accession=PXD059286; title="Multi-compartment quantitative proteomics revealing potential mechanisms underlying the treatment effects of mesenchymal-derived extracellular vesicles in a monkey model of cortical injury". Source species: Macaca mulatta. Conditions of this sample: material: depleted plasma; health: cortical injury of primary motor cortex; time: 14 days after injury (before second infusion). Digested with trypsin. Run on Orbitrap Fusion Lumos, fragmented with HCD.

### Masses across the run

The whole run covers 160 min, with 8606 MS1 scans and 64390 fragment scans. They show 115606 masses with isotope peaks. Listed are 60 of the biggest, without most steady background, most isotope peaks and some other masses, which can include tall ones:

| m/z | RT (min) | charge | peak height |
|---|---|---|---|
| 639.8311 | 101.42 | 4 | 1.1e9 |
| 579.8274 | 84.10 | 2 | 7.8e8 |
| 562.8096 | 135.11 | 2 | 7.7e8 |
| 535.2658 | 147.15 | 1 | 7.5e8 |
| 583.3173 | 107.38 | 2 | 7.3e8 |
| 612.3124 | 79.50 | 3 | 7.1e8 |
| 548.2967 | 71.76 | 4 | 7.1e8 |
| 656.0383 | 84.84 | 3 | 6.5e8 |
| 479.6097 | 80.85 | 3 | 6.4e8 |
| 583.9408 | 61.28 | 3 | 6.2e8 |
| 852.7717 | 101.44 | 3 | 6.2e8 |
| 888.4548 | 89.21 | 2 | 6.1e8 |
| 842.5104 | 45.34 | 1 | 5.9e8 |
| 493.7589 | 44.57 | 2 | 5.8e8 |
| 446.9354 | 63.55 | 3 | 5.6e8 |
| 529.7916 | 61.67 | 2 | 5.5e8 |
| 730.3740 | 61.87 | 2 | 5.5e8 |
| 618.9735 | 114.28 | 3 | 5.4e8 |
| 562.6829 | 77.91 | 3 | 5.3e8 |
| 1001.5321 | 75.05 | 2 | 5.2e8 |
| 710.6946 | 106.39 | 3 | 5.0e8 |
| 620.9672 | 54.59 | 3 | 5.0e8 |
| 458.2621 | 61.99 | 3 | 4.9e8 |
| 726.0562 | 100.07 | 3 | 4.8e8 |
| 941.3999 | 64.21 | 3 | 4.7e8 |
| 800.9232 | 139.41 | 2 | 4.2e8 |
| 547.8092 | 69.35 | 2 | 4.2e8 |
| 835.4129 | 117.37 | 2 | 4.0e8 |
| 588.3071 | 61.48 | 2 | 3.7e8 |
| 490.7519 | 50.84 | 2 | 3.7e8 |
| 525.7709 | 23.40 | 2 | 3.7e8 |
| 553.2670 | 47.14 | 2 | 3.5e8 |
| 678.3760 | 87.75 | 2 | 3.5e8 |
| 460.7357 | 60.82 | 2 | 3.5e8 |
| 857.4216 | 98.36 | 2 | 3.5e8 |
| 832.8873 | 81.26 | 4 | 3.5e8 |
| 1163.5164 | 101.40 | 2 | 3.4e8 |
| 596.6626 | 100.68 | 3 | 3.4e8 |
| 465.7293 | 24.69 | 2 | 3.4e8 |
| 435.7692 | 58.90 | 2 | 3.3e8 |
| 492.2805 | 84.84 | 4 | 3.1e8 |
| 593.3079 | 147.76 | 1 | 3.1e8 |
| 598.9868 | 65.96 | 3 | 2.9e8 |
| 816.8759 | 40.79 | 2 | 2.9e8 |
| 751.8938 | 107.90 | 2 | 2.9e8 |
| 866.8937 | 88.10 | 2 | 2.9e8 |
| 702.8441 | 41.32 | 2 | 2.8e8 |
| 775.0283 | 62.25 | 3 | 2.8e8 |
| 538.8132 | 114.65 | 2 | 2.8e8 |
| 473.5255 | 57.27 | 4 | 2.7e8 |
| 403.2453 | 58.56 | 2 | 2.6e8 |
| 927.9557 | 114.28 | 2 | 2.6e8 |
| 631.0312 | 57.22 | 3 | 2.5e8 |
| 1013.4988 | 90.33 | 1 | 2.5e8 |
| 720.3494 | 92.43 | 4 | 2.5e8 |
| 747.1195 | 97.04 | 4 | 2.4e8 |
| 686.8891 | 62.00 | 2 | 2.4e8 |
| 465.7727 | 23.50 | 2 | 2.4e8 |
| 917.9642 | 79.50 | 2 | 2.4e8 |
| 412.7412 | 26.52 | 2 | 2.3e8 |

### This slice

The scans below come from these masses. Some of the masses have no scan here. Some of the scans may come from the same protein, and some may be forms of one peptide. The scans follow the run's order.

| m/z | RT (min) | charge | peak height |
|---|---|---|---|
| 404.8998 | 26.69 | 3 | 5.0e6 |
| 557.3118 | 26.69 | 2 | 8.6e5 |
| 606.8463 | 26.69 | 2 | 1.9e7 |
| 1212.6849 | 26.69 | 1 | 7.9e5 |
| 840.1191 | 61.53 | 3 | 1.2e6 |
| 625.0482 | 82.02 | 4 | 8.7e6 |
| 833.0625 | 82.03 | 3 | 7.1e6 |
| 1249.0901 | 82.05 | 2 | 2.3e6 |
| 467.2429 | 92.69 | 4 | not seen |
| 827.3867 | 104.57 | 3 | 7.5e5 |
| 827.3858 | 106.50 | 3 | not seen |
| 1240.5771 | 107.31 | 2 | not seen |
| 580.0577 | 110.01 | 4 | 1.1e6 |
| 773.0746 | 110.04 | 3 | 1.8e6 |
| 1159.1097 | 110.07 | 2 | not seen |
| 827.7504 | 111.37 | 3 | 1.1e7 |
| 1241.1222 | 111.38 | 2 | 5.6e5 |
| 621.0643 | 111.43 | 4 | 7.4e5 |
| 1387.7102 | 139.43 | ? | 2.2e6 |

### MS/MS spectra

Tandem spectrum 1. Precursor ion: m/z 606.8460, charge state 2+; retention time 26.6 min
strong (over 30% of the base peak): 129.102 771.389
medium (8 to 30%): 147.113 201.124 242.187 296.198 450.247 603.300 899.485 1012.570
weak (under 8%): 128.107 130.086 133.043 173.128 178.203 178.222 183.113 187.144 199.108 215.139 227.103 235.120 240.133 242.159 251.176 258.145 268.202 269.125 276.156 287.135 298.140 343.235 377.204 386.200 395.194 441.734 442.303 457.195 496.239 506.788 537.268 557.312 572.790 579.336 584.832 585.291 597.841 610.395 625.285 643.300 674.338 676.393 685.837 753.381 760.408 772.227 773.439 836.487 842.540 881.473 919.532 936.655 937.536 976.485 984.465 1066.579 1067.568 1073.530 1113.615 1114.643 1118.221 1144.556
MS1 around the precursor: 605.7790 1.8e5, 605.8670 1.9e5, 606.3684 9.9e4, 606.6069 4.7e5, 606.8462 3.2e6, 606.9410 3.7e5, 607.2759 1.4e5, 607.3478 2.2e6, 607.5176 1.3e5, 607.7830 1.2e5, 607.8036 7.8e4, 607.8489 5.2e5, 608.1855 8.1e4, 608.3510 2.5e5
Marked peaks: y1 +K = 147.113, y2 +E = 276.156, y3 +T = 377.204, y5 +PE = 603.300, y6 +A = 674.338, y7 +P = 771.389, y7^2 = 386.200, y8 +K = 899.485, y8^2 = 450.247, y9 +I = 1012.570, y9^2 = 506.788, y10 +T = 1113.615, y10^2 = 557.312, b2 +VT = 201.124, b4 +IK = 442.303, b6 +PA = 610.395, b8 +PE = 836.487, b9 +T = 937.536, b10 +E = 1066.579, y1-H2O = 129.102, y1-NH3 = 130.086, y2-H2O = 258.145, y5-H2O = 585.291, y7-H2O = 753.381, y8-H2O = 881.473, y8-NH3^2 = 441.734, b2-H2O = 183.113, b3-H2O = 296.198, b9-H2O = 919.532, a2 = 173.128, precursor-H2O^2 = 597.841, internal TI-CO = 187.144, internal PE-CO = 199.108, internal TI = 215.139, internal PE = 227.103, internal IK = 242.187, internal APE = 298.140, internal TIK = 343.235, internal PAPE = 395.194, internal PETE = 457.195, internal PAPET = 496.239, internal PAPETE = 625.285
Rank 1: VTIKPAPETEK
Assignment confidence: 0.99

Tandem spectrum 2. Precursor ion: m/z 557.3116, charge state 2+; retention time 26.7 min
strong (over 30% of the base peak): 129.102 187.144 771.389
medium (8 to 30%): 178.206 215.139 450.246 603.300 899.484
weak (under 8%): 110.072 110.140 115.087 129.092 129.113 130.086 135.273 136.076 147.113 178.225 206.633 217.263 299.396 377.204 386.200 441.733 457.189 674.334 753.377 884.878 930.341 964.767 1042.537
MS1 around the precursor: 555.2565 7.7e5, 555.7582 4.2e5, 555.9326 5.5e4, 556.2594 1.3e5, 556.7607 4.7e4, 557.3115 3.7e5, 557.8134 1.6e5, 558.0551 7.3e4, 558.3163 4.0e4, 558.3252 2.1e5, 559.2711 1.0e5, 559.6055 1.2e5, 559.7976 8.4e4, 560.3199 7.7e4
Compared with scan 1, this peptide measures about 99.07 Da lighter. The two peak together, so the shorter may have broken off the longer in the ion source. The peaks in common include scan 1's y1, y3, y5, y6, y7, y7^2, y8 and y8^2.
Marked peaks: y1 +K = 147.113, y3 +TE = 377.204, y5 +PE = 603.300, y6 +A = 674.334, y7 +P = 771.389, y7^2 = 386.200, y8 +K = 899.484, y8^2 = 450.246, b2 +TI = 215.139, y1-H2O = 129.102, y1-NH3 = 130.086, y7-H2O = 753.377, y8-NH3^2 = 441.733, a2 = 187.144
Rank 1: TIKPAPETEK
Assignment confidence: 0.99

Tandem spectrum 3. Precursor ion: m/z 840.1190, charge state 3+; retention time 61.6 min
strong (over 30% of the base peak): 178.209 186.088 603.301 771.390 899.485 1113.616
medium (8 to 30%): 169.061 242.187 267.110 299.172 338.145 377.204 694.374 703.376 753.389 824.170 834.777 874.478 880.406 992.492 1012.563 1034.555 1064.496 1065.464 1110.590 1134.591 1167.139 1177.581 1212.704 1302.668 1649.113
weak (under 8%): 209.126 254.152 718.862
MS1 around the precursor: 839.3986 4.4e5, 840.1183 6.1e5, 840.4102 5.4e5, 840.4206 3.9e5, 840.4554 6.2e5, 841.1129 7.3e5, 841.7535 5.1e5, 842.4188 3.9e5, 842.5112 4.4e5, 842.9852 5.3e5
Marked peaks: y3 +TEK = 377.204, y5 +PE = 603.301, y7 +PA = 771.390, y8 +K = 899.485, y9 +I = 1012.563, y10 +T = 1113.616, b2 +GQ = 186.088, b3 +L = 299.172, b9 = 1064.496, b10 +L = 1177.581, b13^2 +KVT = 753.389, b2-NH3 = 169.061, internal LK = 242.187
Rank 1: GQLTC(cam)NKFDLKVTIKPAPETEK via the M+1 peak
Assignment confidence: 0.99

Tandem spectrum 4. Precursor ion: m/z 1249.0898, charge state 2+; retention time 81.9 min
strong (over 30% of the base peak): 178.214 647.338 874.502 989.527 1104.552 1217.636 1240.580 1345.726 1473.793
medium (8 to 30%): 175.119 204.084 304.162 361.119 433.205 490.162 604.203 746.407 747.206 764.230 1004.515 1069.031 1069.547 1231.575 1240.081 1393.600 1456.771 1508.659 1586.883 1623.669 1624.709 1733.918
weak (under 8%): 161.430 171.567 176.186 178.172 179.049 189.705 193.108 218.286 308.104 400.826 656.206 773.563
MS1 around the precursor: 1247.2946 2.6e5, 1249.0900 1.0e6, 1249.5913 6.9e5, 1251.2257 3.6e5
Marked peaks: y1 +R = 175.119, y2 +E = 304.162, y3 +E = 433.205, y5 +TL = 647.338, y6 +V = 746.407, y7 +K = 874.502, y8 +D = 989.527, y9 +D = 1104.552, y10 +L = 1217.636, y11 +K = 1345.726, y12 +Q = 1473.793, y13 +I = 1586.883, y16^2 +NC(cam)F = 1004.515, y17^2 +E = 1069.031, b3 +C(cam)AE = 361.119, b4 +E = 490.162, b5 +N = 604.203, b6 +C(cam) = 764.230, b12 = 1508.659, b13 +D = 1623.669, y12-NH3 = 1456.771, b6-NH3 = 747.206, a2 = 204.084, precursor-H2O^2 = 1240.081, precursor-NH3^2 = 1240.580, internal C(cam)F = 308.104
Rank 1: C(cam)AEENC(cam)FIQKLDDKVTLEER
Assignment confidence: 0.99

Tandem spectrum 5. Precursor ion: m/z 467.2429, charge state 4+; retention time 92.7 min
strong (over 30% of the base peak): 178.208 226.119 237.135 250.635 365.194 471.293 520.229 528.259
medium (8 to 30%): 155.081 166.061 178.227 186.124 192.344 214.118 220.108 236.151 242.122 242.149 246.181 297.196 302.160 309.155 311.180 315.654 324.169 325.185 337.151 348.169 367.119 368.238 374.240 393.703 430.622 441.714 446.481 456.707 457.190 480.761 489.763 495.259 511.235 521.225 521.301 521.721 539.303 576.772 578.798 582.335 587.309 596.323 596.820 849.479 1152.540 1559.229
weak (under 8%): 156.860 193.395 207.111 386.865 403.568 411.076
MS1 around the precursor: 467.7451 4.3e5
Marked peaks: y2 +VK = 246.181, y4 +GA = 374.240, y5 +P = 471.293, y5^2 = 236.151, y9^2 = 489.763, y10^2 +V = 539.303, y11^2 +N = 596.323, b2 +VH = 237.135, b3 +Q = 365.194, b4 +Y = 528.259, b8^2 = 521.225, y9-H2O^2 = 480.761, y11-H2O^2 = 587.309, b3-NH3 = 348.169, b4-NH3 = 511.235, internal PG = 155.081, internal NV-CO = 186.124, internal NV = 214.118, internal QP = 226.119, internal IQ = 242.149, internal NVE(al) = 367.119, b8^2 isotope = 521.721, y11^2 isotope = 596.820
Rank 1: VHQYFNVELIQPGAVK and an aluminium ion in place of three protons (+23.958 Da), position not fixed by the fragments
Assignment confidence: 0.90

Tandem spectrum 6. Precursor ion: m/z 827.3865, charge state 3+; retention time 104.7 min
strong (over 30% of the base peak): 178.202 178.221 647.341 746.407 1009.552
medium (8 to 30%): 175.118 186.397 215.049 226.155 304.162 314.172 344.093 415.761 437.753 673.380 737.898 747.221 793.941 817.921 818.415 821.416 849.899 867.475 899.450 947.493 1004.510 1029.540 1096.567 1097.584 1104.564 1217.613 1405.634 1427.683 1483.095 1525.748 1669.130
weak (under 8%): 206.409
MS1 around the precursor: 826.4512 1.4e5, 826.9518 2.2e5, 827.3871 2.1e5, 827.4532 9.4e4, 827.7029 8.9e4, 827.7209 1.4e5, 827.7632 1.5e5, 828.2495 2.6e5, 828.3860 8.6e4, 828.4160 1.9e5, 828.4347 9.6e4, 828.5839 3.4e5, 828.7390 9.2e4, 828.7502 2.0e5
Compared with scan 4, this peptide measures about 17.03 Da lighter. Shared peaks include that scan's y1, y2, y5, y6, y9 and y16^2. Shifted by that mass: scan 4's b3 to 344.093.
Marked peaks: y1 +R = 175.118, y2 +E = 304.162, y5 +TLE = 647.341, y6 +V = 746.407, y7^2 +K = 437.753, y9 +DD = 1104.564, y11^2 +KL = 673.380, y13^2 +IQ = 793.941, y14^2 +F = 867.475, y15^2 +C(cam) = 947.493, y16^2 +N = 1004.510, b2 +C(pyrocam)A = 215.049, b3 +E = 344.093, b6 +ENC(cam) = 747.221
Rank 1: C(pyrocam)AEENC(cam)FIQKLDDKVTLEER
Assignment confidence: 0.75
Runners-up: other (confidence 0.25)

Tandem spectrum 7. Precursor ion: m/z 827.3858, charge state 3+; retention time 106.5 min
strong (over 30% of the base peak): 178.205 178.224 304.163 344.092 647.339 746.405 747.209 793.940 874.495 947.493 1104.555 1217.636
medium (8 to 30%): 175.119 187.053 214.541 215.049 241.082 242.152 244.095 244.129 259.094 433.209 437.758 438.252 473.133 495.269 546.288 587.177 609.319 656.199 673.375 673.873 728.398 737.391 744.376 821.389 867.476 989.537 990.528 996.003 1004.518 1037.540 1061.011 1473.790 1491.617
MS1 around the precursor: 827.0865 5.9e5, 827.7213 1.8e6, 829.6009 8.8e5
Relative to scan 4, the neutral mass is about 17.03 Da lighter. Recurring here: scan 4's y5, y6, y7, y8, y9, y10, y12 and y16^2. Moved by the same mass: scan 4's b3 to 344.092, b4 to 473.133, b5 to 587.177, b6 to 747.209, b12 to 1491.617.
Marked peaks: y1 +R = 175.119, y2 +E = 304.163, y3 +E = 433.209, y4 +L = 546.288, y5 +T = 647.339, y6 +V = 746.405, y7 +K = 874.495, y7^2 = 437.758, y8 +D = 989.537, y8^2 = 495.269, y9 +D = 1104.555, y10 +L = 1217.636, y10^2 = 609.319, y11^2 +K = 673.375, y12 +Q = 1473.790, y12^2 = 737.391, y13^2 +I = 793.940, y14^2 +F = 867.476, y15^2 +C(cam) = 947.493, y16^2 +N = 1004.518, b2 +C(pyrocam)A = 215.049, b3 +E = 344.092, b4 +E = 473.133, b5 +N = 587.177, b6 +C(cam) = 747.209, b12 = 1491.617, y6-H2O = 728.398, y16-NH3^2 = 996.003, a2 = 187.053, precursor-H2O^3 = 821.389, internal EE-H2O = 241.082, internal IQ = 242.152, internal EN = 244.095, internal DK = 244.129, internal EE = 259.094, y11^2 isotope = 673.873
Rank 1: C(pyrocam)AEENC(cam)FIQKLDDKVTLEER
Assignment confidence: 0.75
Runners-up: other (confidence 0.25)

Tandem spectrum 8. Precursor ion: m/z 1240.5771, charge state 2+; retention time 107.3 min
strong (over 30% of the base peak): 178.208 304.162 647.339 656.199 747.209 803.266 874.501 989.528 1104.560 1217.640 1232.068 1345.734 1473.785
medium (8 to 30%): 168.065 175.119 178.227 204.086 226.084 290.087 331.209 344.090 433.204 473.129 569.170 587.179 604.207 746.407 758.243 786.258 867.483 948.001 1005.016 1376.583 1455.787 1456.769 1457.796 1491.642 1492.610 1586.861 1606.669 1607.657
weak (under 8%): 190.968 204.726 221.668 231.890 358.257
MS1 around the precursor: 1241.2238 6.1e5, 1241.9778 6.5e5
Relative to scan 4, the neutral mass is about 17.03 Da lighter. Recurring here: scan 4's y6, y7, y8, y9, y10, y11, y12 and y13. Shifted by that mass: that scan's b3 to 344.090, b4 to 473.129, b5 to 587.179, b6 to 747.209, b12 to 1491.642.
Marked peaks: y1 +R = 175.119, y2 +E = 304.162, y3 +E = 433.204, y5 +TL = 647.339, y6 +V = 746.407, y7 +K = 874.501, y8 +D = 989.528, y9 +D = 1104.560, y10 +L = 1217.640, y11 +K = 1345.734, y12 +Q = 1473.785, y13 +I = 1586.861, y14^2 +F = 867.483, b3 +C(pyrocam)AE = 344.090, b4 +E = 473.129, b5 +N = 587.179, b6 +C(cam) = 747.209, b11 = 1376.583, b12 +D = 1491.642, b13 +D = 1606.669, y12-H2O = 1455.787, y12-NH3 = 1456.769, b5-H2O = 569.170, precursor-NH3^2 = 1232.068
Rank 1: C(pyrocam)AEENC(cam)FIQKLDDKVTLEER
Assignment confidence: 0.70
Runners-up: other (confidence 0.30)

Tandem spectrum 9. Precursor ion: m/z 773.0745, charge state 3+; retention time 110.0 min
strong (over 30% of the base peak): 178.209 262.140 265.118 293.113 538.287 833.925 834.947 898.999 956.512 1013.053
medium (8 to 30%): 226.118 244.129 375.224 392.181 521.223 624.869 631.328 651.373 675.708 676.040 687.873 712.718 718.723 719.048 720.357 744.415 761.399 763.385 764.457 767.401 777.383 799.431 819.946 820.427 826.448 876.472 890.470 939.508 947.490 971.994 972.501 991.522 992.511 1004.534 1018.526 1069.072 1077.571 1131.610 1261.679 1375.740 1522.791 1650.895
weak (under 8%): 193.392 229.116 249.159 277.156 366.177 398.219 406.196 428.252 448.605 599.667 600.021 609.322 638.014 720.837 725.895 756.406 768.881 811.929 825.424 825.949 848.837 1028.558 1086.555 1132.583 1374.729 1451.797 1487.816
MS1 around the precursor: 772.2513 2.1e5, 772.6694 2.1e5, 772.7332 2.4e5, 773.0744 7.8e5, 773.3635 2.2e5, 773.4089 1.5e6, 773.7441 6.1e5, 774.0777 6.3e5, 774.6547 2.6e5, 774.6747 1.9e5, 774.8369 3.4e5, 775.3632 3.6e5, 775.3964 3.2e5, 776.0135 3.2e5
Marked peaks: y2 +DK = 262.140, y3 +L = 375.224, y4 +Y = 538.287, y5 +I = 651.373, y6 +I = 764.457, y10^2 = 624.869, y12^2 +SD = 725.895, y13^2 +F = 799.431, y14^2 +A = 834.947, y15^2 +K = 898.999, y16^2 +D = 956.512, y16^3 = 638.014, y17^2 +L = 1013.053, y17^3 = 675.708, y18^2 +E = 1077.571, y18^3 = 718.723, b2 +YE = 293.113, b3 +L = 406.196, b4 +D = 521.223, b6 +KA = 720.357, b12^2 = 720.837, b13^2 +L = 777.383, b14^2 +I = 833.925, b15^2 +I = 890.470, b16^2 +Y = 971.994, y2-H2O = 244.129, y14-H2O = 1650.895, y14-H2O^2 = 825.949, y17-NH3^2 = 1004.534, y18-NH3^2 = 1069.072, a2 = 265.118, precursor-NH3^3 = 767.401, internal LD = 229.116, internal IY-CO = 249.159, internal IY = 277.156, internal YLD = 392.181, internal LDKA = 428.252, y17^3 isotope = 676.040, y14-H2O^2 isotope = 826.448, b16^2 isotope = 972.501
Rank 1: YELDKAFSDRNTLIIYLDK
Assignment confidence: 0.99

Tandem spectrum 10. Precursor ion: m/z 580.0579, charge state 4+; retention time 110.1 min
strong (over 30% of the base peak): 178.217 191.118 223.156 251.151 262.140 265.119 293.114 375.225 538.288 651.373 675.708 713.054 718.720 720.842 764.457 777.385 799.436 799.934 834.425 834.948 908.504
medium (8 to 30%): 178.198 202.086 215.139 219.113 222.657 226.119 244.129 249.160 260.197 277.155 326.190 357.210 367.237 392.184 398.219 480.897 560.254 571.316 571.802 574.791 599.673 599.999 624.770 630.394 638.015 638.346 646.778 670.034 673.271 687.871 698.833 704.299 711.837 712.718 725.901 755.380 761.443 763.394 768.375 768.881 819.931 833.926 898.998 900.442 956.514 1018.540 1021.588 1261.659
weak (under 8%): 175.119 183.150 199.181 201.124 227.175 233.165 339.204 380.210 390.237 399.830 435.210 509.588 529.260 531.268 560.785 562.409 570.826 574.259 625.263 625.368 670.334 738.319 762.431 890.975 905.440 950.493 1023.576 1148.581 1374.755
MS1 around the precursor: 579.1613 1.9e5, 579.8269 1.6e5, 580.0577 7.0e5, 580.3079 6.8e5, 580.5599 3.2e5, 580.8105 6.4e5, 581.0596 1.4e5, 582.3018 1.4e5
Same neutral mass as scan 9, at another charge and at about the same time. Recurring here: that scan's y12^2, y13^2, y14^2, y15^2, y16^2, y16^3, y17^3 and y18^3.
Marked peaks: y2 +DK = 262.140, y3 +L = 375.225, y4 +Y = 538.288, y5 +I = 651.373, y5^2 = 326.190, y6 +I = 764.457, y12^2 = 725.901, y13^2 +F = 799.436, y14^2 +A = 834.948, y15^2 +K = 898.998, y15^3 = 599.673, y16^2 +D = 956.514, y16^3 = 638.015, y17^3 +L = 675.708, y18^3 +E = 718.720, b2 +YE = 293.114, b12^2 = 720.842, b12^3 = 480.897, b13^2 +L = 777.385, b14^2 +I = 833.926, y2-H2O = 244.129, y3-H2O = 357.210, b12-H2O^2 = 711.837, b13-H2O^2 = 768.375, b13-NH3^2 = 768.881, a2 = 265.119, internal AF-CO = 191.118, internal LI-CO = 199.181, internal TL = 215.139, internal AF = 219.113, internal LI = 227.175, internal IY-CO = 249.160, internal IY = 277.155, internal IIY = 390.237, internal YLD = 392.184, y16^3 isotope = 638.346, y13^2 isotope = 799.934, b14^2 isotope = 834.425
Rank 1: YELDKAFSDRNTLIIYLDK
Assignment confidence: 0.99

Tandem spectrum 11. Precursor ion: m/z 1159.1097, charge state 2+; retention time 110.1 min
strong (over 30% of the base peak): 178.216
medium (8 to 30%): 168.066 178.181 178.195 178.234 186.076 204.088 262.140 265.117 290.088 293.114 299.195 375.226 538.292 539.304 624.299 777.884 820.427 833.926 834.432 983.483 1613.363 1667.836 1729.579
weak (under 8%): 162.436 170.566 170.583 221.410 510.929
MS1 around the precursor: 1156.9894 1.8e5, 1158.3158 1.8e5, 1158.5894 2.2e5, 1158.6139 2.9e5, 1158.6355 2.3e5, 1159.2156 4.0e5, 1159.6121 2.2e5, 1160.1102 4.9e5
The same neutral mass as scan 10, in a different charge state and at about the same time. Shared peaks include that scan's b2, b14^2, y2, y3 and y4.
Marked peaks: y2 +DK = 262.140, y3 +L = 375.226, y4 +Y = 538.292, b2 +YE = 293.114, b14^2 = 833.926, a2 = 265.117, b14^2 isotope = 834.432
Rank 1: YELDKAFSDRNTLIIYLDK
Assignment confidence: 0.90

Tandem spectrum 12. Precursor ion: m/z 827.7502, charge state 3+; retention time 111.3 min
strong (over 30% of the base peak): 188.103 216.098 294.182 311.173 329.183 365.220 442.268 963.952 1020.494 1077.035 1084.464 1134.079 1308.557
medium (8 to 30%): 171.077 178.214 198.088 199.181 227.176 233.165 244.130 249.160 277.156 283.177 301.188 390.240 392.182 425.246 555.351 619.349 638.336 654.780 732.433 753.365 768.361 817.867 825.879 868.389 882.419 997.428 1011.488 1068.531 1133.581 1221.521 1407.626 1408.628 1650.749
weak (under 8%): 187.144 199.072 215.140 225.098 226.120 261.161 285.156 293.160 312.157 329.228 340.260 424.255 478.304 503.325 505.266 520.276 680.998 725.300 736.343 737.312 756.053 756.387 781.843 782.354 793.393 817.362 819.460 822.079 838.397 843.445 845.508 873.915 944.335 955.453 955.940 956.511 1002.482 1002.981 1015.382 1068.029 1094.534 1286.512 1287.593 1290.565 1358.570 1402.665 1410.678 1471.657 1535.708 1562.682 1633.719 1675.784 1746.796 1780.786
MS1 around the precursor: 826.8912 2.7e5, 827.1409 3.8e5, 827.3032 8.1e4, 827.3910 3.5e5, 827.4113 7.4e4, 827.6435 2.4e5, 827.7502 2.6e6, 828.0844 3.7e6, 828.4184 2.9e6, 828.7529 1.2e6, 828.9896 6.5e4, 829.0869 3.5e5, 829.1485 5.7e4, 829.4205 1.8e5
Marked peaks: y2 +FK = 294.182, y3 +A = 365.220, y4 +I = 478.304, y5 +C(cam) = 638.336, y6 +D = 753.365, y7 +D = 868.389, y8 +E = 997.428, y9 +S = 1084.464, y10 +H = 1221.521, y11 +S = 1308.557, y11^2 = 654.780, y12 +V = 1407.626, y13 +K = 1535.708, y13^2 = 768.361, y14 +D = 1650.749, y14^2 = 825.879, y15^2 +L = 882.419, y16^2 +Y = 963.952, y17^2 +I = 1020.494, y18^2 +I = 1077.035, y19^2 +L = 1133.581, y19^3 = 756.053, b2 +NT = 216.098, b3 +L = 329.183, b4 +I = 442.268, b5 +I = 555.351, b17^2 = 1002.482, b19^2 +IA = 1094.534, y2-NH3 = 277.156, y14-NH3 = 1633.719, y14-NH3^2 = 817.362, y15-NH3 = 1746.796, y17-H2O^2 = 1011.488, y18-H2O^2 = 1068.029, y18-NH3^2 = 1068.531, b2-H2O = 198.088, b2-NH3 = 199.072, b3-H2O = 311.173, b3-NH3 = 312.157, b4-H2O = 424.255, a2 = 188.103, a3 = 301.188, precursor-NH3^3 = 822.079, internal TL-CO = 187.144, internal LI-CO = 199.181, internal TL = 215.140, internal SH = 225.098, internal LI = 227.176, internal DK = 244.130, internal LII = 340.260, internal IIY = 390.240, internal YLD = 392.182, internal LIIY = 503.325, internal IYLD = 505.266, internal YLDK = 520.276, y19^3 isotope = 756.387, y14-NH3^2 isotope = 817.867, b17^2 isotope = 1002.981, y19^2 isotope = 1134.079, y12 isotope = 1408.628
Rank 1: NTLIIYLDKVSHSEDDC(cam)IAFK
Assignment confidence: 0.99

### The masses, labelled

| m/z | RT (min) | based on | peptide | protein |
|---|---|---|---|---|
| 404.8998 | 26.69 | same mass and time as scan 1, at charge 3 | VTIKPAPETEK | Complement C3 (H9EXI6) |
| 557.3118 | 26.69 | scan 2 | TIKPAPETEK | Complement C3 (H9EXI6) |
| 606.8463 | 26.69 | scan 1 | VTIKPAPETEK | Complement C3 (H9EXI6) |
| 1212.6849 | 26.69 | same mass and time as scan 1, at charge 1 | VTIKPAPETEK | Complement C3 (H9EXI6) |
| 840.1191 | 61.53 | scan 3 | GQLTC(cam)NKFDLKVTIKPAPETEK via the M+1 peak | Complement C3 (H9EXI6) |
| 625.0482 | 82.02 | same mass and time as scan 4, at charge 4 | C(cam)AEENC(cam)FIQKLDDKVTLEER | Complement C3 (H9EXI6) |
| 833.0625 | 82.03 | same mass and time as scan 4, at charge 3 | C(cam)AEENC(cam)FIQKLDDKVTLEER | Complement C3 (H9EXI6) |
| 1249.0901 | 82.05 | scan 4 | C(cam)AEENC(cam)FIQKLDDKVTLEER | Complement C3 (H9EXI6) |
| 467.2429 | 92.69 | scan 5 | VHQYFNVELIQPGAVK with an aluminium ion in place of three protons (+23.958 Da); the site is not settled | Complement C3 (H9EXI6) |
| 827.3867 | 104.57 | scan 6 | C(pyrocam)AEENC(cam)FIQKLDDKVTLEER (uncertain) | Complement C3 (H9EXI6), if the peptide is right |
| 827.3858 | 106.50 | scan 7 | C(pyrocam)AEENC(cam)FIQKLDDKVTLEER (uncertain) | Complement C3 (H9EXI6), if the peptide is right |
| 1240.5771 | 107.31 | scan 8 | C(pyrocam)AEENC(cam)FIQKLDDKVTLEER (uncertain) | Complement C3 (H9EXI6), if the peptide is right |
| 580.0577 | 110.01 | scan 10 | YELDKAFSDRNTLIIYLDK | Complement C3 (H9EXI6) |
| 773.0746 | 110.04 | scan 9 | YELDKAFSDRNTLIIYLDK | Complement C3 (H9EXI6) |
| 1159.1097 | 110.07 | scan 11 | YELDKAFSDRNTLIIYLDK | Complement C3 (H9EXI6) |
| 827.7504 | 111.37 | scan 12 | NTLIIYLDKVSHSEDDC(cam)IAFK | Complement C3 (H9EXI6) |
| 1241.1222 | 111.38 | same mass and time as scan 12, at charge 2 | NTLIIYLDKVSHSEDDC(cam)IAFK | Complement C3 (H9EXI6) |
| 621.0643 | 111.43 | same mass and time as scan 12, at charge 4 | NTLIIYLDKVSHSEDDC(cam)IAFK | Complement C3 (H9EXI6) |
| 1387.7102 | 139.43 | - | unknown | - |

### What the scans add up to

- Scans 1, 2, 3, 4, 5, 9, 10, 11 and 12: 7 peptides of Complement C3 (C3, H9EXI6). These scans cover residues 1354-1375, 1432-1478 and 1513-1532 of its 1663 residues. Scans 6, 7 and 8 may belong here too.